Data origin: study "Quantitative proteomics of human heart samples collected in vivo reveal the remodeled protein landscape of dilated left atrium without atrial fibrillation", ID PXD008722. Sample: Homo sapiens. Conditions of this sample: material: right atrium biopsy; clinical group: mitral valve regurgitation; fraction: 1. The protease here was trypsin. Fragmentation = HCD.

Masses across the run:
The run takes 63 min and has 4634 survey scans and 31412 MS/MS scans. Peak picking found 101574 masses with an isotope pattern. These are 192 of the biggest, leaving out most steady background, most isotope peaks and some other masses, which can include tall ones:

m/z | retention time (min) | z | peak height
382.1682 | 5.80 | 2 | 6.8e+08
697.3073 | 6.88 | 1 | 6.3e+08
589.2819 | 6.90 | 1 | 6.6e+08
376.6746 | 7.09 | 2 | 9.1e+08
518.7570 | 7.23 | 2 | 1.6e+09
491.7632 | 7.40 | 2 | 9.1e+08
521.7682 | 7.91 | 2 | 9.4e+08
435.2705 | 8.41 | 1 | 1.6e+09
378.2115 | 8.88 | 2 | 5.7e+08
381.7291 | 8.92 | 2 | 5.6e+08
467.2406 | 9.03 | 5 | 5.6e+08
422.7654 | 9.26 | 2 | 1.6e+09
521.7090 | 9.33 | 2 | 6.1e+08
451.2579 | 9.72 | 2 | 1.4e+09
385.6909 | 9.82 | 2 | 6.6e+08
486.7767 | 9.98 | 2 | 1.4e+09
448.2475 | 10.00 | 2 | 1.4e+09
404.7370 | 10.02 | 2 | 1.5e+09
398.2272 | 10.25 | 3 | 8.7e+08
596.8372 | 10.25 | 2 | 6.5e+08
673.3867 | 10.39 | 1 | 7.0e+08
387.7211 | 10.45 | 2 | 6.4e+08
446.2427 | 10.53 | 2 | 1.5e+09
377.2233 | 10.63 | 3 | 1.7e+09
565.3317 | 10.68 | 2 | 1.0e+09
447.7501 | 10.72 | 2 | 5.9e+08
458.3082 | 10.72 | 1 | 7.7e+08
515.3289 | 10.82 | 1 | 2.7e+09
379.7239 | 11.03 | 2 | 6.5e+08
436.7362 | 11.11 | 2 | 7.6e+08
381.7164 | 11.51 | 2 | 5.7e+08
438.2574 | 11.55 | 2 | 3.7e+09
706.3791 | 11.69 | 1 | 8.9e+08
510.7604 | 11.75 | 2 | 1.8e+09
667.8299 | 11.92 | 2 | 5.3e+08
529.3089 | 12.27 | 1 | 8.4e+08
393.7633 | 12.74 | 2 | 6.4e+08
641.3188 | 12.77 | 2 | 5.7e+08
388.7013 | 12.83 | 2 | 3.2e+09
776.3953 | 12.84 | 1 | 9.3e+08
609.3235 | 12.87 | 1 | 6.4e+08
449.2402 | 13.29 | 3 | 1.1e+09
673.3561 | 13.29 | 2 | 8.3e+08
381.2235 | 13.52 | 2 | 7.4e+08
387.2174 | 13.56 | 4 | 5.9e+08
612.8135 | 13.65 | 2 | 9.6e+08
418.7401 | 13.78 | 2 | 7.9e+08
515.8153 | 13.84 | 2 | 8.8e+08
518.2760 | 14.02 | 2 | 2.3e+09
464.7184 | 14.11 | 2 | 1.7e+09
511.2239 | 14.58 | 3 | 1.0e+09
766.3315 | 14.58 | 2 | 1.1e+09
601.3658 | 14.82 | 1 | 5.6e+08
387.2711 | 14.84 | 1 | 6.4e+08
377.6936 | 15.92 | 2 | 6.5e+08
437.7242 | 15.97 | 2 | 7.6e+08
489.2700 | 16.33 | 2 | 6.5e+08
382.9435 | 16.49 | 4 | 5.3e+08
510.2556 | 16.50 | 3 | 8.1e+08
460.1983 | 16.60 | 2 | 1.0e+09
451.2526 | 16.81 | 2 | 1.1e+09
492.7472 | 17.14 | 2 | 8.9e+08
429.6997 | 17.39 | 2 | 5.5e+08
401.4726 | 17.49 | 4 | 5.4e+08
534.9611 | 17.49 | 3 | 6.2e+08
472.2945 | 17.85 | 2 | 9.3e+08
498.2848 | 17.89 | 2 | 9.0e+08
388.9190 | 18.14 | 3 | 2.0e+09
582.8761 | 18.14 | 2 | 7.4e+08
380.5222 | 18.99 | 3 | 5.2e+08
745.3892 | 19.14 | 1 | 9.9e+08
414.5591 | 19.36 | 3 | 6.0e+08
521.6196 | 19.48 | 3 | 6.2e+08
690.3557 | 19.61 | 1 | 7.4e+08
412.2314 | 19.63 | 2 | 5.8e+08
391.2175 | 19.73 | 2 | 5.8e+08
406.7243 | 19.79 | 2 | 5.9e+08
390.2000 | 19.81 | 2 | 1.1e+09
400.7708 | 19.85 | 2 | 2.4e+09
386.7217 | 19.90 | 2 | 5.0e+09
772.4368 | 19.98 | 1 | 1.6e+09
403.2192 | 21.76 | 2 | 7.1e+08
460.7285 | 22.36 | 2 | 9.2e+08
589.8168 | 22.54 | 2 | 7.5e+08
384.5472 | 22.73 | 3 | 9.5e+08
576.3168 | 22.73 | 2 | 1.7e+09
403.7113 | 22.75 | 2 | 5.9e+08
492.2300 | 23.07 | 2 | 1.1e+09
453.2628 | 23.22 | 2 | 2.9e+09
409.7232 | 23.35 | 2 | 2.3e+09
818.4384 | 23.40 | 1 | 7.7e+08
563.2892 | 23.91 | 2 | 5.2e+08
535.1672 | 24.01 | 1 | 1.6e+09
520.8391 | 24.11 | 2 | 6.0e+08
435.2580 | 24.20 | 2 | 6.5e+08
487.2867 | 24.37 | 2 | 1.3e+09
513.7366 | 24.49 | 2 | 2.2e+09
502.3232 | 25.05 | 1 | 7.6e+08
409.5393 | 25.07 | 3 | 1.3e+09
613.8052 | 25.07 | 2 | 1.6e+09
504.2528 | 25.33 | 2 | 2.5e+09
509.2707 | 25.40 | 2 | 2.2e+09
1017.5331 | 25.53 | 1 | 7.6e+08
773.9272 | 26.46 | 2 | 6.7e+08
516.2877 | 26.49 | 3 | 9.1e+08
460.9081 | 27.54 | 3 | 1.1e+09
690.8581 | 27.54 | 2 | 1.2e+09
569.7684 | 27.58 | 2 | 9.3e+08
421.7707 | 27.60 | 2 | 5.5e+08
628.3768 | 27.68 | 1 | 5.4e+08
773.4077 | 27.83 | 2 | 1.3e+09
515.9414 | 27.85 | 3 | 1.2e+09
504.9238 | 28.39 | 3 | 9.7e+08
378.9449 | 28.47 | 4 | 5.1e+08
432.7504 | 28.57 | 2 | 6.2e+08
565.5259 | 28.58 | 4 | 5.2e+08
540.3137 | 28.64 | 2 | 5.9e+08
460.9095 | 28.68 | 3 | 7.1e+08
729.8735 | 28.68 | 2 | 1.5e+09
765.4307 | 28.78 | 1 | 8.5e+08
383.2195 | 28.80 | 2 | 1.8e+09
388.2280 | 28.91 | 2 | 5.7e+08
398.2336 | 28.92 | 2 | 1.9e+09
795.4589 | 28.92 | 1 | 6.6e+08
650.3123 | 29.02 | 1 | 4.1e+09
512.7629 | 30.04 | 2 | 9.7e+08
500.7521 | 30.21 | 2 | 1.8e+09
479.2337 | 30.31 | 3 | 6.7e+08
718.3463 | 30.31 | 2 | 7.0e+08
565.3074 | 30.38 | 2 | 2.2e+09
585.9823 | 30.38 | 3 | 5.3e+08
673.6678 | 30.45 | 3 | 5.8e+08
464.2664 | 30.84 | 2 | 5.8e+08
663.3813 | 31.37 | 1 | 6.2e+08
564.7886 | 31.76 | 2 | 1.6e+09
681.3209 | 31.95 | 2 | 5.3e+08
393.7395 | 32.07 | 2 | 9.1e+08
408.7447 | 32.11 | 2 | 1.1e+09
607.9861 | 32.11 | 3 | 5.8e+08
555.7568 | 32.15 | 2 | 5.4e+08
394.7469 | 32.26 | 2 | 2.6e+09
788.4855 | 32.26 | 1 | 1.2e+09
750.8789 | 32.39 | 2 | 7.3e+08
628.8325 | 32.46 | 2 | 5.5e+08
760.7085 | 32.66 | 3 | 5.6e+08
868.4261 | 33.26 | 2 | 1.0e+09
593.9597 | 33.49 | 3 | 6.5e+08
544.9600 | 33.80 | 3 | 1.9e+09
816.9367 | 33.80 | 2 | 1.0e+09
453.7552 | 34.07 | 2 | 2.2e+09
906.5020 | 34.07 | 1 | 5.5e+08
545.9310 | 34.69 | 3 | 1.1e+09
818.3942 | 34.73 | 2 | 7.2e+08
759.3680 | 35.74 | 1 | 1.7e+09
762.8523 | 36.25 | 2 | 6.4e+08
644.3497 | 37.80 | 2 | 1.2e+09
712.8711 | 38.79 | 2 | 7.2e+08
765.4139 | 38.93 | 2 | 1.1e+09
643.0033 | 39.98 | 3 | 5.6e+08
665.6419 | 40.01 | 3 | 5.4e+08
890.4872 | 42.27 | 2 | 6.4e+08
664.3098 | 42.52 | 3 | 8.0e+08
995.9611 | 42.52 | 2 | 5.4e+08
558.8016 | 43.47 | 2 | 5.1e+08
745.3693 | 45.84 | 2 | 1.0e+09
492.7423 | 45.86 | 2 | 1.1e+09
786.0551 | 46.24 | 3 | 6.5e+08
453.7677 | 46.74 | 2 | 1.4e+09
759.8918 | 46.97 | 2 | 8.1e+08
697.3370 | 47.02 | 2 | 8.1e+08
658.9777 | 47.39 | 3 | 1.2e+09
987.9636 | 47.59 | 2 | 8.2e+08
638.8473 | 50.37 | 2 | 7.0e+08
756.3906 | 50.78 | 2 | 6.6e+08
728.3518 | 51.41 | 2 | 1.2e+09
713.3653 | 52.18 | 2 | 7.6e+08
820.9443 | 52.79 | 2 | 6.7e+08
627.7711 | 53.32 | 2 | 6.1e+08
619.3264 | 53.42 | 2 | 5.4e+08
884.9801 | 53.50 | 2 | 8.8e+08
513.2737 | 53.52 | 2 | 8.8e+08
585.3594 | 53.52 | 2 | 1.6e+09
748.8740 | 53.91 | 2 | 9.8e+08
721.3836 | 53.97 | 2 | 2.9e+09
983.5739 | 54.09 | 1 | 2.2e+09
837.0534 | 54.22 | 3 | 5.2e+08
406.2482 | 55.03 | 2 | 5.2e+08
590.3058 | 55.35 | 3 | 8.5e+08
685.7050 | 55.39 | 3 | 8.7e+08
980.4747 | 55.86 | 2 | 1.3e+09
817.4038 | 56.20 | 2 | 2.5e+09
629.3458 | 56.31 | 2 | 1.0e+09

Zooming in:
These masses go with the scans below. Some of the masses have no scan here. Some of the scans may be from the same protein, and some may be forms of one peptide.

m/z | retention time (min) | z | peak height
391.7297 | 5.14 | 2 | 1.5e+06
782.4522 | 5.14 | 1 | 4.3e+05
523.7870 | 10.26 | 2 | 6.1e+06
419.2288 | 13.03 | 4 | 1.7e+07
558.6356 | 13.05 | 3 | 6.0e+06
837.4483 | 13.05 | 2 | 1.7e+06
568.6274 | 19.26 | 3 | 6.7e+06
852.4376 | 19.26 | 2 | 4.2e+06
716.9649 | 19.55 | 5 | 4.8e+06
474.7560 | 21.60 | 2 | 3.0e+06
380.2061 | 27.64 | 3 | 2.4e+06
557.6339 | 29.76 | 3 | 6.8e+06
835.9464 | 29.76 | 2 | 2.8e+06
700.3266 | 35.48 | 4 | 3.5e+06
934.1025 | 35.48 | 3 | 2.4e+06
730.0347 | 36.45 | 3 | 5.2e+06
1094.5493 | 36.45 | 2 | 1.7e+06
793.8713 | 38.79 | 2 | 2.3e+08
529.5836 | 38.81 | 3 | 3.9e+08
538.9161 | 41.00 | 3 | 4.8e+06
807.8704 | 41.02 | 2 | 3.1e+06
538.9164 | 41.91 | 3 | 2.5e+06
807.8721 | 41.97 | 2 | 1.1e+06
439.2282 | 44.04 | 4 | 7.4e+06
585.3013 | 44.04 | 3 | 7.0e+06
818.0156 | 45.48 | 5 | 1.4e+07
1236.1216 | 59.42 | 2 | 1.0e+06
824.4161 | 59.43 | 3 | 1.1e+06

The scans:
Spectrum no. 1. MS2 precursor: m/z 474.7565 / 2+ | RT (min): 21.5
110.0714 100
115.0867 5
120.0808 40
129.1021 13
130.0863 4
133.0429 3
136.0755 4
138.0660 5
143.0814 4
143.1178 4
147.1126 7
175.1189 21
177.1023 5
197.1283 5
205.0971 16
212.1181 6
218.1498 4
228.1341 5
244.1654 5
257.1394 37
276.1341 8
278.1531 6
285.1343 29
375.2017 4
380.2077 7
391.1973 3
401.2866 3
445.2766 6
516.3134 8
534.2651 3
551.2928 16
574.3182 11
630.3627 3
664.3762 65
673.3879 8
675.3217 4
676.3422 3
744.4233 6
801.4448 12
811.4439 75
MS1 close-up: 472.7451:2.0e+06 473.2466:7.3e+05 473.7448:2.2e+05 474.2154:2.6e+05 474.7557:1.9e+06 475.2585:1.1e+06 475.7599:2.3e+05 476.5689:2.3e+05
Matches:
#1 HFINYVR: 0.99
From: E3 ubiquitin-protein ligase UBR3 (UBR3, Q6ZT12)
Ion assignments: 110.0714 is imm. H, 120.0808 is imm. F, 136.0755 is imm. Y, 175.1189 is y1, 228.1341 is internal IN, 257.1394 is a2, 285.1343 is b2, 375.2017 is internal FIN, 380.2077 is b3-H2O, 391.1973 is internal INY, 534.2651 is y4-NH3, 551.2928 is y4, 664.3762 is y5, 675.3217 is b5, 811.4439 is y6

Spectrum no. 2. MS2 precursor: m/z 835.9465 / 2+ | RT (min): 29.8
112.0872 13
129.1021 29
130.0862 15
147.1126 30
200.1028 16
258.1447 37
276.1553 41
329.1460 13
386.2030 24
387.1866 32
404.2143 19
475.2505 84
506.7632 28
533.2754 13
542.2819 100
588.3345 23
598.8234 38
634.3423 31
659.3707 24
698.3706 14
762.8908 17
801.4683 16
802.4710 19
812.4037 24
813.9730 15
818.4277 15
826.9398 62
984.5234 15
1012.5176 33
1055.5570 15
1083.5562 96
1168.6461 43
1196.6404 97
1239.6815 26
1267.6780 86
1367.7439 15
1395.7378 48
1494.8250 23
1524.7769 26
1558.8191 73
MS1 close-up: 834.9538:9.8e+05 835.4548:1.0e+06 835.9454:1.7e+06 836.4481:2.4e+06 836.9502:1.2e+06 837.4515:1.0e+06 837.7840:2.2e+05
Matches:
#1 ELHRFESIAIAQEK: 0.99
From: Transmembrane protein 65 (TMEM65, Q6PI78)
Ion assignments: 112.0872 is imm. R-NH3, 129.1021 is y1-H2O, 130.0862 is y1-NH3, 147.1126 is y1, 200.1028 is internal AQ, 258.1447 is y2-H2O, 276.1553 is y2, 329.1460 is internal AQE, 386.2030 is y3-H2O, 387.1866 is y3-NH3, 404.2143 is y3, 475.2505 is y4, 506.7632 is b8^2, 533.2754 is b9-H2O^2, 542.2819 is b9^2, 588.3345 is y5, 598.8234 is b10^2, 634.3423 is b11^2, 659.3707 is y6, 698.3706 is b12^2, 762.8908 is b13^2, 812.4037 is b6, 826.9398 is p-H2O^2, 984.5234 is a8, 1012.5176 is b8, 1055.5570 is a9, 1083.5562 is b9, 1168.6461 is a10, 1196.6404 is b10, 1239.6815 is a11, 1267.6780 is b11, 1367.7439 is a12, 1395.7378 is b12, 1524.7769 is b13

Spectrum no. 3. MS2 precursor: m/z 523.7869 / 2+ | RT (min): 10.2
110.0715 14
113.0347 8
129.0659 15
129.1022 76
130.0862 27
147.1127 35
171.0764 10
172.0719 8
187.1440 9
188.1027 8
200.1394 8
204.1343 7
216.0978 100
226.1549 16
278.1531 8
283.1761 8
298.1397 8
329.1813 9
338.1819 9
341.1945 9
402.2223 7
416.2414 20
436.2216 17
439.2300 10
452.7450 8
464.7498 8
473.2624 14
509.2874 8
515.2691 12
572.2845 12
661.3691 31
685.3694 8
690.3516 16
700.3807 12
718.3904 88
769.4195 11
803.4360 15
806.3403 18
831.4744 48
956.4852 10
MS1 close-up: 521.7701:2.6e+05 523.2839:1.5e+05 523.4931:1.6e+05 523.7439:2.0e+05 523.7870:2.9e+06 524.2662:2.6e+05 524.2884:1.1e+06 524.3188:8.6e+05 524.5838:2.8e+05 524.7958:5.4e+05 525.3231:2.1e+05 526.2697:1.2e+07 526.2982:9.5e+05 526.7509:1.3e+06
Matches:
#1 TNLGPKGTMK: 0.99
From: T-complex protein 1 subunit zeta (CCT6A, P40227) (or a close relative)
Ion assignments: 129.1022 is y1-H2O, 130.0862 is y1-NH3, 147.1127 is y1, 188.1027 is a2, 216.0978 is b2, 226.1549 is internal PK, 278.1531 is y2, 283.1761 is internal GPK, 329.1813 is b3, 416.2414 is y8^2, 436.2216 is y4, 464.7498 is y9-NH3^2, 473.2624 is y9^2, 515.2691 is p-NH3^2, 661.3691 is y6, 700.3807 is y7-H2O, 718.3904 is y7, 769.4195 is b8, 831.4744 is y8

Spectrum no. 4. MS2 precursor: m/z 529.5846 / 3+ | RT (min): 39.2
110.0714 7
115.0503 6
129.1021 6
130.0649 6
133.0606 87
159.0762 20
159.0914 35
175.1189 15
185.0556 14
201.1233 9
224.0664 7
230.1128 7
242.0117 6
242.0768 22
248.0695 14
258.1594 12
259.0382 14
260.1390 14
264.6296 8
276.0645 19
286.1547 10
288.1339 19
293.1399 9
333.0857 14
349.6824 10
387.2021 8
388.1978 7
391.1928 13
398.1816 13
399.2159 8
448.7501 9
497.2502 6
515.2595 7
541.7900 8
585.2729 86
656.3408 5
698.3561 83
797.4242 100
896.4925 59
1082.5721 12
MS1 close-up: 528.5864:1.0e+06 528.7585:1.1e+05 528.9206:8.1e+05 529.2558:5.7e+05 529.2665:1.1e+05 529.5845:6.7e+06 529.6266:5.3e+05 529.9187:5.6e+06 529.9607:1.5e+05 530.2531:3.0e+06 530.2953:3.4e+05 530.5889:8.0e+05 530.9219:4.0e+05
Matches:
#1 DC[+57.0215]GATWVVLGHSER: 0.99
From: Triosephosphate isomerase (TPI1, P60174)
Ion assignments: 110.0714 is imm. H, 159.0914 is imm. W, 175.1189 is y1, 230.1128 is internal GAT, 248.0695 is a2, 258.1594 is internal WV-CO, 260.1390 is internal TW-CO, 264.6296 is y4^2, 276.0645 is b2, 286.1547 is internal WV, 288.1339 is internal TW, 293.1399 is y5^2, 333.0857 is b3, 349.6824 is y6^2, 387.2021 is internal TWV, 391.1928 is y3, 399.2159 is y7^2, 448.7501 is y8^2, 541.7900 is y9^2, 585.2729 is y5, 656.3408 is y12^2, 698.3561 is y6, 797.4242 is y7, 896.4925 is y8, 1082.5721 is y9

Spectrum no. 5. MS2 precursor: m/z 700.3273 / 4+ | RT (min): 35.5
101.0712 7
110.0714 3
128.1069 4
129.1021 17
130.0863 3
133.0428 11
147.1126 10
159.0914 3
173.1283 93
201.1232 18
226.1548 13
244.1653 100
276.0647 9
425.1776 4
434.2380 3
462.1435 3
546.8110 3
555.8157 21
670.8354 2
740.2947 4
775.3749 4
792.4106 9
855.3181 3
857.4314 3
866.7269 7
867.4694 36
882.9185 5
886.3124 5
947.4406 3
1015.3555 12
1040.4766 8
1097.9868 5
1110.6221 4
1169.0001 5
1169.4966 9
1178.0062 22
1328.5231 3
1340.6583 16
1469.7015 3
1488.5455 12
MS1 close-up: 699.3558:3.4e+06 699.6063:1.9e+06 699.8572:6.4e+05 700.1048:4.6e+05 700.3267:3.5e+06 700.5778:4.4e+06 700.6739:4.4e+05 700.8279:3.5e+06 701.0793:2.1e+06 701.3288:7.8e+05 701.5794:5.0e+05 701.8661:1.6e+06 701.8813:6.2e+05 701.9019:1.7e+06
Matches:
#1 TVC[+57.0215]DWETGHEPFNDPALRGEKDPK: 0.60
From: Cytoplasmic FMR1-interacting protein 1 (CYFIP1, Q7L576), if the peptide is right
Ion assignments: 110.0714 is imm. H, 129.1021 is y1-H2O, 130.0863 is y1-NH3, 133.0428 is imm. C(cam), 147.1126 is y1, 159.0914 is imm. W, 173.1283 is a2, 201.1232 is b2, 226.1548 is y2-H2O, 244.1653 is y2, 276.0647 is internal C[+57.0215]D, 425.1776 is internal ETGH, 462.1435 is internal C[+57.0215]DW, 546.8110 is y10-H2O^2, 555.8157 is y10^2, 792.4106 is y14^2, 866.7269 is y22^3, 1110.6221 is y10

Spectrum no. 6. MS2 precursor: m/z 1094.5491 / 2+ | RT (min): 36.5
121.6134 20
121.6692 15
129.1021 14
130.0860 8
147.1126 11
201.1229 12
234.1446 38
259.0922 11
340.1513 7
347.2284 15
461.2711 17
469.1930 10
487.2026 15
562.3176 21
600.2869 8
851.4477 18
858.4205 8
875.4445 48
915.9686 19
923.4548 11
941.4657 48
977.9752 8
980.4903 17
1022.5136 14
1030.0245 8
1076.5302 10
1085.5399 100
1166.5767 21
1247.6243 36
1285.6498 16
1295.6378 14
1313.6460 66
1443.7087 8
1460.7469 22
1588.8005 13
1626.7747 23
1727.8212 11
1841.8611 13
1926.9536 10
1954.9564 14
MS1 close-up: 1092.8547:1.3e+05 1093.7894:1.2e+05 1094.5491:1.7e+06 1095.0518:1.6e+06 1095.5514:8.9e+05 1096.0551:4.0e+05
Matches:
#1 EVEELQGRPGAFPSETNLSK: 0.99
From: E3 ubiquitin-protein ligase UBR3 (UBR3, Q6ZT12)
Ion assignments: 129.1021 is y1-H2O, 130.0860 is y1-NH3, 147.1126 is y1, 201.1229 is a2, 234.1446 is y2, 259.0922 is internal EE, 340.1513 is b3-H2O, 347.2284 is y3, 461.2711 is y4, 469.1930 is b4-H2O, 487.2026 is b4, 562.3176 is y5, 600.2869 is b5, 851.4477 is y16^2, 858.4205 is y8-NH3, 875.4445 is y8, 915.9686 is y17^2, 923.4548 is b8-H2O, 941.4657 is b8, 977.9752 is b18^2, 980.4903 is y18^2, 1022.5136 is y9, 1030.0245 is y19^2, 1076.5302 is y10-NH3, 1085.5399 is p-H2O^2, 1166.5767 is b11, 1247.6243 is y12, 1285.6498 is a12, 1295.6378 is b12-H2O, 1313.6460 is b12, 1443.7087 is y14-NH3, 1460.7469 is y14, 1588.8005 is y15, 1626.7747 is b15, 1727.8212 is b16, 1841.8611 is b17, 1926.9536 is a18, 1954.9564 is b18

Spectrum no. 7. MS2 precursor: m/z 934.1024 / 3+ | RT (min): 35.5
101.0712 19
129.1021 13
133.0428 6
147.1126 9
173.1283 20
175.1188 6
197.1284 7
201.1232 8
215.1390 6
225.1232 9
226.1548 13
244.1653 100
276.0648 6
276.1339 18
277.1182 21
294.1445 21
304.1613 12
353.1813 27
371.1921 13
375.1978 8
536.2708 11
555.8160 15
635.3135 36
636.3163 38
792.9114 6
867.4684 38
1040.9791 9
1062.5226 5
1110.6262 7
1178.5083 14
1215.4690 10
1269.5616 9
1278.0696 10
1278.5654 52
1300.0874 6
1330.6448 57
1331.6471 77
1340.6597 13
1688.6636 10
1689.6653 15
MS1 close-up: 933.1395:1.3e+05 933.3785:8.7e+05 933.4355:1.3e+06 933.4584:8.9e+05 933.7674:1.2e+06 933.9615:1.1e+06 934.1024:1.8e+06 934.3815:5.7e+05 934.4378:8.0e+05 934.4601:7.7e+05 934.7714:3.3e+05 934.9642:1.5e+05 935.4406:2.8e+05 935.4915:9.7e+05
Matches:
#1 TVC[+57.0215]DWETGHEPFNDPALRGEKDPK with an M+2 precursor: 0.60
From: Cytoplasmic FMR1-interacting protein 1 (CYFIP1, Q7L576), if the peptide is right
Ion assignments: 129.1021 is y1-H2O, 133.0428 is imm. C(cam), 147.1126 is y1, 173.1283 is a2, 201.1232 is b2, 226.1548 is y2-H2O, 244.1653 is y2, 555.8160 is y10^2, 1110.6262 is y10, 1215.4690 is b10, 1269.5616 is b22-NH3^2, 1278.0696 is b22^2, 1278.5654 is b22^2 13C, 1688.6636 is b14, 1689.6653 is b14 13C

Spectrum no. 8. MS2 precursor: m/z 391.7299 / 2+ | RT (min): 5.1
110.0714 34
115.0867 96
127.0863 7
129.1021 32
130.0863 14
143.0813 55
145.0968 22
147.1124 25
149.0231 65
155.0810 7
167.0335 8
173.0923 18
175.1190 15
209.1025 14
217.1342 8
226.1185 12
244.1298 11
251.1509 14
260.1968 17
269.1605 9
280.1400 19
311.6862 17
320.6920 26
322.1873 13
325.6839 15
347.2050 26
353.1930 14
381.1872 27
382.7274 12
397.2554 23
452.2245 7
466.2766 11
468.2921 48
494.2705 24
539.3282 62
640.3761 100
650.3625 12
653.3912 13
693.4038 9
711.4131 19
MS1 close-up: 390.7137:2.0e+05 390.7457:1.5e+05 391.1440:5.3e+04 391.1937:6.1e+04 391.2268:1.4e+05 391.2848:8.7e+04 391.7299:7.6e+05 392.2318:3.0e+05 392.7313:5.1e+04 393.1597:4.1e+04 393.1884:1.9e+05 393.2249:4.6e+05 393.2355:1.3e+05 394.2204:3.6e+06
Matches:
#1 AATAAHLK: 0.99
From: E3 ubiquitin-protein ligase UBR3 (UBR3, Q6ZT12)
Ion assignments: 110.0714 is imm. H, 115.0867 is a2, 129.1021 is y1-H2O, 130.0863 is y1-NH3, 143.0813 is b2, 145.0968 is internal AT-CO, 147.1124 is y1, 155.0810 is internal AT-H2O, 173.0923 is internal AT, 209.1025 is internal AH, 226.1185 is b3-H2O, 244.1298 is b3, 251.1509 is internal HL, 260.1968 is y2, 280.1400 is internal AAH, 311.6862 is y6-H2O^2, 320.6920 is y6^2, 322.1873 is internal AHL, 347.2050 is y7-H2O^2, 381.1872 is internal TAAH, 382.7274 is p-H2O^2, 397.2554 is y3, 468.2921 is y4, 539.3282 is y5, 640.3761 is y6, 693.4038 is y7-H2O, 711.4131 is y7

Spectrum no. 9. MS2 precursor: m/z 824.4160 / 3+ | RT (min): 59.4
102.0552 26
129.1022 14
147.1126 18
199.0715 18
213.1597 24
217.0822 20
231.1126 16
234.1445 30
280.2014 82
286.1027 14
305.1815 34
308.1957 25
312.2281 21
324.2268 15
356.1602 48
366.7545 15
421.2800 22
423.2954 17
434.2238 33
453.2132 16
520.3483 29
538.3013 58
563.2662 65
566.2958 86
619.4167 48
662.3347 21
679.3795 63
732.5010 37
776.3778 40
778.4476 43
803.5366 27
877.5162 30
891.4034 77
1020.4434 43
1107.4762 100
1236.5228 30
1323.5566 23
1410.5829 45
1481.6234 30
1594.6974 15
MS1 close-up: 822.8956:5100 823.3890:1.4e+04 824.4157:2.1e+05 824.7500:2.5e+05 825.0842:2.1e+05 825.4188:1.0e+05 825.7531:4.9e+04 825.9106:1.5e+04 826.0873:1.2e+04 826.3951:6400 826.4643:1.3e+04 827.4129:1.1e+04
Matches:
#1 [-17.0265]-QFPPILVVLASSESEDNVEEASK: 0.90
From: Collagen alpha-6(VI) chain (COL6A6, A6NMZ7)
Ion assignments: 102.0552 is imm. E, 129.1022 is y1-H2O, 147.1126 is y1, 199.0715 is internal SE-H2O, 213.1597 is internal LV, 217.0822 is internal SE, 231.1126 is a2, 234.1445 is y2, 305.1815 is y3, 308.1957 is internal PPI, 312.2281 is internal LVV, 324.2268 is internal PIL, 356.1602 is b3, 421.2800 is internal PPIL, 423.2954 is internal PILV, 434.2238 is y4, 453.2132 is b4, 520.3483 is internal PPILV, 538.3013 is a5, 563.2662 is y5, 566.2958 is b5, 619.4167 is internal PPILVV, 662.3347 is y6, 679.3795 is b6, 776.3778 is y7, 778.4476 is b7, 877.5162 is b8, 891.4034 is y8, 1020.4434 is y9, 1107.4762 is y10, 1236.5228 is y11, 1323.5566 is y12, 1410.5829 is y13, 1481.6234 is y14, 1594.6974 is y15

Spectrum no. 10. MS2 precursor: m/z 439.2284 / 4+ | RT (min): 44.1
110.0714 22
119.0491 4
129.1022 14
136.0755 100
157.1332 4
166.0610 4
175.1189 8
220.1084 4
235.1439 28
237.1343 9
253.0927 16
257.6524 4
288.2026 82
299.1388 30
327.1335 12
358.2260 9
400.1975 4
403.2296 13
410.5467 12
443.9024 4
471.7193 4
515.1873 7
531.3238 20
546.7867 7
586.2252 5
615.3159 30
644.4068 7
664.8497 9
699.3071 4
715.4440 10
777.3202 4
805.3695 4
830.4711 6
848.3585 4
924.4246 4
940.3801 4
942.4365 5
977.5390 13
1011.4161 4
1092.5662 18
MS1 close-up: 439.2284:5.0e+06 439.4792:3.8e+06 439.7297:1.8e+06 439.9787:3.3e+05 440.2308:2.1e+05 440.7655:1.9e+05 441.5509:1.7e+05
Matches:
#1 VYYVHDFDALKDIR: 0.99
From: Collagen alpha-6(VI) chain (COL6A6, A6NMZ7)
Ion assignments: 110.0714 is imm. H, 136.0755 is imm. Y, 175.1189 is y1, 235.1439 is a2, 237.1343 is internal VH, 253.0927 is internal HD, 257.6524 is y4-NH3^2, 288.2026 is y2, 299.1388 is internal YY-CO, 327.1335 is internal YY, 358.2260 is y6^2, 400.1975 is internal YVH, 403.2296 is y3, 410.5467 is y10^3, 515.1873 is internal HDFD, 531.3238 is y4, 546.7867 is y9^2, 615.3159 is y10^2, 644.4068 is y5, 664.8497 is y11^2, 715.4440 is y6, 830.4711 is y7, 924.4246 is b7, 977.5390 is y8, 1092.5662 is y9

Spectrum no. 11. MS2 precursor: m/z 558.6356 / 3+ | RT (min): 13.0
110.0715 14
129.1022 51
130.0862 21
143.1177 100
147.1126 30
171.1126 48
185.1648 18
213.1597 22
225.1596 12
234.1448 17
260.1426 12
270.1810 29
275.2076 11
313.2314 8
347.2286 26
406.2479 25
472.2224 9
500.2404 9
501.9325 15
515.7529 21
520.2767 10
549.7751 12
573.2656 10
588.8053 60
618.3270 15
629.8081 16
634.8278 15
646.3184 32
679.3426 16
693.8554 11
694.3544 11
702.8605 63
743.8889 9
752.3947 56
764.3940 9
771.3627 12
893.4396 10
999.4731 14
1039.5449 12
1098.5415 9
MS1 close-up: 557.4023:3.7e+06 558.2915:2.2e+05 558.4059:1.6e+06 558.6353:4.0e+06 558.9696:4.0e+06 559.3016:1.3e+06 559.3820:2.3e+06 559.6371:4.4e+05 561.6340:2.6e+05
Matches:
#1 GLVLDHGARHPDMKK: 0.99
From: T-complex protein 1 subunit zeta (CCT6A, P40227) (or a close relative)
Ion assignments: 110.0715 is imm. H, 129.1022 is y1-H2O, 130.0862 is y1-NH3, 143.1177 is a2, 147.1126 is y1, 171.1126 is b2, 185.1648 is internal LV-CO, 213.1597 is internal LV, 260.1426 is internal MK, 270.1810 is b3, 275.2076 is y2, 406.2479 is y3, 472.2224 is internal PDMK, 501.9325 is y13^3, 520.2767 is y9^2, 588.8053 is y10^2, 618.3270 is y5, 634.8278 is b12^2, 646.3184 is y11^2, 693.8554 is y12-H2O^2, 694.3544 is y12-NH3^2, 702.8605 is y12^2, 743.8889 is y13-NH3^2, 752.3947 is y13^2, 764.3940 is b14^2, 1039.5449 is y9

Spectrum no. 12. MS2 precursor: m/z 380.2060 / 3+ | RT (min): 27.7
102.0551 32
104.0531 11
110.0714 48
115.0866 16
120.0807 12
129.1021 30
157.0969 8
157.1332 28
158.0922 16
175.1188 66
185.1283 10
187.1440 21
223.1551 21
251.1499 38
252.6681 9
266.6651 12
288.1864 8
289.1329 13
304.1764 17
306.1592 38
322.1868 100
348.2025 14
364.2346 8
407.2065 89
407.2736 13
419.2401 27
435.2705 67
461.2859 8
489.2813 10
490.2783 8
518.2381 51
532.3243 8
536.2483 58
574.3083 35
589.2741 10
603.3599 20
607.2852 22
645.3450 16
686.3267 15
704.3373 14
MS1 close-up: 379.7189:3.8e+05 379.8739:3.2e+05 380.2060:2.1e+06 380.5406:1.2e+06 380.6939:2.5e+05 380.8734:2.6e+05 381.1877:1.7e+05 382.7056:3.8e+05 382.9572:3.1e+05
Matches:
#1 AIHLPAETMR: 0.99
From: Ubiquitin carboxyl-terminal hydrolase 47 (USP47, Q96K76)
Ion assignments: 102.0551 is imm. E, 104.0531 is imm. M, 110.0714 is imm. H, 157.1332 is a2, 158.0922 is y1-NH3, 175.1188 is y1, 185.1283 is b2, 223.1551 is internal IH-CO, 251.1499 is internal IH, 266.6651 is b5^2, 289.1329 is y2-NH3, 304.1764 is b3-H2O, 306.1592 is y2, 322.1868 is b3, 348.2025 is internal HLP, 364.2346 is internal IHL, 407.2065 is y3, 407.2736 is a4, 419.2401 is internal HLPA, 435.2705 is b4, 461.2859 is internal IHLP, 518.2381 is y4-H2O, 532.3243 is b5, 536.2483 is y4, 589.2741 is y5-H2O, 603.3599 is b6, 607.2852 is y5, 686.3267 is y6-H2O, 704.3373 is y6

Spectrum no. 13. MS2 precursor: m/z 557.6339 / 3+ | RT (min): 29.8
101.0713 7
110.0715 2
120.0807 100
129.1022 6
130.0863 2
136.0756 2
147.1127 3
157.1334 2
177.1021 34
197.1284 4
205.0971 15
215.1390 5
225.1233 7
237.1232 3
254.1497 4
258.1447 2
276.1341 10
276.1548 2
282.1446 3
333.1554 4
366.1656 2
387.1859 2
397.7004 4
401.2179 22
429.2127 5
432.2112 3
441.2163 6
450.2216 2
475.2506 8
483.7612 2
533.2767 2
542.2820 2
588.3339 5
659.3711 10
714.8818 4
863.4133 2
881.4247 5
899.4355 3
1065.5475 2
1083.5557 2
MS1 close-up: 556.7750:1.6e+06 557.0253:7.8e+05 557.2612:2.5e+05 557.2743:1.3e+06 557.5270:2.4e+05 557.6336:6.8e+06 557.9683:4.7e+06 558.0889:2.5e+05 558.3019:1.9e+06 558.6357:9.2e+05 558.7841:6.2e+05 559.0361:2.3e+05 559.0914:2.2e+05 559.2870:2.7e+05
Same neutral mass as scan 2, at another charge and at about the same time. The peaks in common include that scan's b9, b9^2, y1, y2, y4, y5 and y6.
Matches:
#1 ELHRFESIAIAQEK: 0.99
From: Transmembrane protein 65 (TMEM65, Q6PI78)
Ion assignments: 101.0713 is imm. Q, 110.0715 is imm. H, 120.0807 is imm. F, 129.1022 is y1-H2O, 130.0863 is y1-NH3, 147.1127 is y1, 215.1390 is a2, 225.1233 is b2-H2O, 258.1447 is y2-H2O, 276.1548 is y2, 387.1859 is y3-NH3, 397.7004 is b6-H2O^2, 441.2163 is b7-H2O^2, 450.2216 is b7^2, 475.2506 is y4, 533.2767 is b9-H2O^2, 542.2820 is b9^2, 588.3339 is y5, 659.3711 is y6, 714.8818 is y12^2, 881.4247 is b7-H2O, 899.4355 is b7, 1065.5475 is b9-H2O, 1083.5557 is b9

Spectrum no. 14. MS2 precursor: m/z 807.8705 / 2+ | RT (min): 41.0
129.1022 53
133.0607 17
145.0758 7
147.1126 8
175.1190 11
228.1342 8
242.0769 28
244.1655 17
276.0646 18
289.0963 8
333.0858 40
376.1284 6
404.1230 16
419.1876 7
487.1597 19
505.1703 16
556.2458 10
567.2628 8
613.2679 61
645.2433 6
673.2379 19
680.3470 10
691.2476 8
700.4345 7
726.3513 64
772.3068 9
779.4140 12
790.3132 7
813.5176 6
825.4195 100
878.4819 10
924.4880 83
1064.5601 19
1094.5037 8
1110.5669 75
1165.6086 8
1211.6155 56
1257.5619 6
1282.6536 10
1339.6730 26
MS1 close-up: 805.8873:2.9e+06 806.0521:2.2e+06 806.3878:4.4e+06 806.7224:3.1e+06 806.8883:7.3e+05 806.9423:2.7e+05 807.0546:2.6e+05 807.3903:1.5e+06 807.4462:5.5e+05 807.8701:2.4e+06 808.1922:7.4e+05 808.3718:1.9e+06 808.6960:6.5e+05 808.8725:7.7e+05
Compared with scan 4, the neutral mass is about 27.99 Da heavier. Recurring here: that scan's b2, b3 and y1. Shifted by that mass: scan 4's y3 to 419.1876, y5 to 613.2679, y6 to 726.3513, y7 to 825.4195, y8 to 924.4880.
Matches:
#1 DC[+57.0215]GATWVVLGHS[+27.9949]ER: 0.90
From: Triosephosphate isomerase (TPI1, P60174)
Ion assignments: 175.1190 is y1, 276.0646 is b2, 289.0963 is internal C[+57.0215]GA, 333.0858 is b3, 376.1284 is a4, 404.1230 is b4, 419.1876 is y3, 487.1597 is b5-H2O, 505.1703 is b5, 556.2458 is y4, 613.2679 is y5, 673.2379 is b6-H2O, 691.2476 is b6, 726.3513 is y6, 772.3068 is b7-H2O, 790.3132 is b7, 825.4195 is y7, 924.4880 is y8, 1110.5669 is y9, 1211.6155 is y10, 1282.6536 is y11, 1339.6730 is y12

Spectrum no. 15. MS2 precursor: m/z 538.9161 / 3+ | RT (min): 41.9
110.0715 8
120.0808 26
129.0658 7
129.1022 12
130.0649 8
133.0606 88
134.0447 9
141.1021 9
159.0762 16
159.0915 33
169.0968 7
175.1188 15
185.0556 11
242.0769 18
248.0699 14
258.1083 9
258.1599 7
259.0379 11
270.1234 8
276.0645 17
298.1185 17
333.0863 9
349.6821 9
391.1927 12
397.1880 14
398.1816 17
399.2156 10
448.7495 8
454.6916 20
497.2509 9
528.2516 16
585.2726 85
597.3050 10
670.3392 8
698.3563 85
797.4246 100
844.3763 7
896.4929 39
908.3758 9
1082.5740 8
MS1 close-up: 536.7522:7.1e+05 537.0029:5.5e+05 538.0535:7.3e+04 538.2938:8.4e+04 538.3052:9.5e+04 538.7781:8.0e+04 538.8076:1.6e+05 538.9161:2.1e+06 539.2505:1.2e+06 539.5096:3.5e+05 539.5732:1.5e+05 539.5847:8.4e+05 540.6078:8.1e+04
The same neutral mass as scan 14, in a different charge state. A modification may sit on another residue here, which would move the fragments between the two sites. Recurring here: scan 14's b2, b3 and y1.
Matches:
#1 DC[+57.0215]GAT[+27.9949]WVVLGHSER: 0.85
From: Triosephosphate isomerase (TPI1, P60174)
Ion assignments: 110.0715 is imm. H, 129.0658 is internal GA, 159.0915 is imm. W, 175.1188 is y1, 248.0699 is a2, 258.1083 is internal GAT[+27.9949], 276.0645 is b2, 333.0863 is b3, 349.6821 is y6^2, 391.1927 is y3, 399.2156 is y7^2, 448.7495 is y8^2, 528.2516 is y4, 585.2726 is y5, 597.3050 is y10-H2O^2, 670.3392 is y12^2, 698.3563 is y6, 797.4246 is y7, 896.4929 is y8, 1082.5740 is y9

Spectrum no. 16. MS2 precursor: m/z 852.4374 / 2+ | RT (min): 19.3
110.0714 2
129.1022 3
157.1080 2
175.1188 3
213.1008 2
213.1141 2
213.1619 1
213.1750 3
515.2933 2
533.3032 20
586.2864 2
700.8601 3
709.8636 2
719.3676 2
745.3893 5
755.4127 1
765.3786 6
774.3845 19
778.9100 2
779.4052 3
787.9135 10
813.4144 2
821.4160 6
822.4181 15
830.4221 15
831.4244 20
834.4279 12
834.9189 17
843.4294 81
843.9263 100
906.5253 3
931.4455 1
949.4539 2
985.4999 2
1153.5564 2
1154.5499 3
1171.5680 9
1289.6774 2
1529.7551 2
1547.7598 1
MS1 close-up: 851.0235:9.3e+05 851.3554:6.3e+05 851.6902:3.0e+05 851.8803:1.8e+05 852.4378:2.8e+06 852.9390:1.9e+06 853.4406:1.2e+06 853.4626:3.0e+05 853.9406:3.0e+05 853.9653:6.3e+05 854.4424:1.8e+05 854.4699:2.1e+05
Matches:
#1 EREALRTEADTISGR: 0.99
From: Olfactomedin-like protein 3 (OLFML3, Q9NRN5)
Ion assignments: 157.1080 is y1-H2O, 175.1188 is y1, 515.2933 is y5-H2O, 533.3032 is y5, 586.2864 is b10^2, 700.8601 is y13-H2O^2, 709.8636 is y13^2, 719.3676 is y7, 755.4127 is b6, 765.3786 is b14^2, 778.9100 is y14-H2O^2, 779.4052 is y14-NH3^2, 787.9135 is y14^2, 843.4294 is p-H2O^2, 843.9263 is p-NH3^2, 931.4455 is y9-H2O, 949.4539 is y9, 985.4999 is b8, 1153.5564 is b10-H2O, 1154.5499 is b10-NH3, 1171.5680 is b10, 1289.6774 is y12, 1529.7551 is b14

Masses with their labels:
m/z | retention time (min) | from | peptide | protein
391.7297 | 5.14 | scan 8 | AATAAHLK | UBR3
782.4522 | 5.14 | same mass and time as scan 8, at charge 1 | AATAAHLK | UBR3
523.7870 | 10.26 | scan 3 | TNLGPKGTMK | CCT6A (or a close relative)
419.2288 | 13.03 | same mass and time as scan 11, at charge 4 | GLVLDHGARHPDMKK | CCT6A (or a close relative)
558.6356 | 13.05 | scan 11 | GLVLDHGARHPDMKK | CCT6A (or a close relative)
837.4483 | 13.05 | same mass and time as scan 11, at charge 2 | GLVLDHGARHPDMKK | CCT6A (or a close relative)
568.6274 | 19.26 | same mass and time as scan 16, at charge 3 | EREALRTEADTISGR | OLFML3
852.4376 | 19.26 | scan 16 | EREALRTEADTISGR | OLFML3
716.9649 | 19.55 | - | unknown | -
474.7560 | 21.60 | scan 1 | HFINYVR | UBR3
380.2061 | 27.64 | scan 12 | AIHLPAETMR | USP47
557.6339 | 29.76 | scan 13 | ELHRFESIAIAQEK | TMEM65
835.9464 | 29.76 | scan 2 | ELHRFESIAIAQEK | TMEM65
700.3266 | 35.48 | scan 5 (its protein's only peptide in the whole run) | TVC[+57.0215]DWETGHEPFNDPALRGEKDPK (uncertain) | CYFIP1, if the peptide is right (rests on one peptide)
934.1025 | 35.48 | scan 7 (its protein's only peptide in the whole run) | TVC[+57.0215]DWETGHEPFNDPALRGEKDPK with an M+2 precursor (uncertain) | CYFIP1, if the peptide is right (rests on one peptide)
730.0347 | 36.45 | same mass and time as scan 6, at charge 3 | EVEELQGRPGAFPSETNLSK | UBR3
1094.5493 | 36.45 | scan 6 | EVEELQGRPGAFPSETNLSK | UBR3
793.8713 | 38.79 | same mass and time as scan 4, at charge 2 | DC[+57.0215]GATWVVLGHSER | TPI1
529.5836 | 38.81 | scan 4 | DC[+57.0215]GATWVVLGHSER | TPI1
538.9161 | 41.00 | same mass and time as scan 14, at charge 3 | DC[+57.0215]GATWVVLGHS[+27.9949]ER | TPI1
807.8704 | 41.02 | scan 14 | DC[+57.0215]GATWVVLGHS[+27.9949]ER | TPI1
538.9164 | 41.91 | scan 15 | DC[+57.0215]GAT[+27.9949]WVVLGHSER | TPI1
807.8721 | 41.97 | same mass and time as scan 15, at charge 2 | DC[+57.0215]GAT[+27.9949]WVVLGHSER | TPI1
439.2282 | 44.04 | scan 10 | VYYVHDFDALKDIR | COL6A6
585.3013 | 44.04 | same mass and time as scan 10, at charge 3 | VYYVHDFDALKDIR | COL6A6
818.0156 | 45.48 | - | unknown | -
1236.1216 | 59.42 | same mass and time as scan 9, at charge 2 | [-17.0265]-QFPPILVVLASSESEDNVEEASK | COL6A6
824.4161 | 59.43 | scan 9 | [-17.0265]-QFPPILVVLASSESEDNVEEASK | COL6A6

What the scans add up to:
- Scans 1, 6 and 8: 3 peptides of E3 ubiquitin-protein ligase UBR3 (UBR3, Q6ZT12). These scans cover residues 29-36, 995-1001 and 1398-1417 of its 1888 residues.
- Scans 3 and 11: 2 peptides of T-complex protein 1 subunit zeta (CCT6A, P40227). These scans cover residues 36-45 and 209-223 of its 531 residues. Each could also come from a close relative.
- Scans 9 and 10: 2 peptides of Collagen alpha-6(VI) chain (COL6A6, A6NMZ7). These scans cover residues 130-152 and 590-603 of its 2263 residues.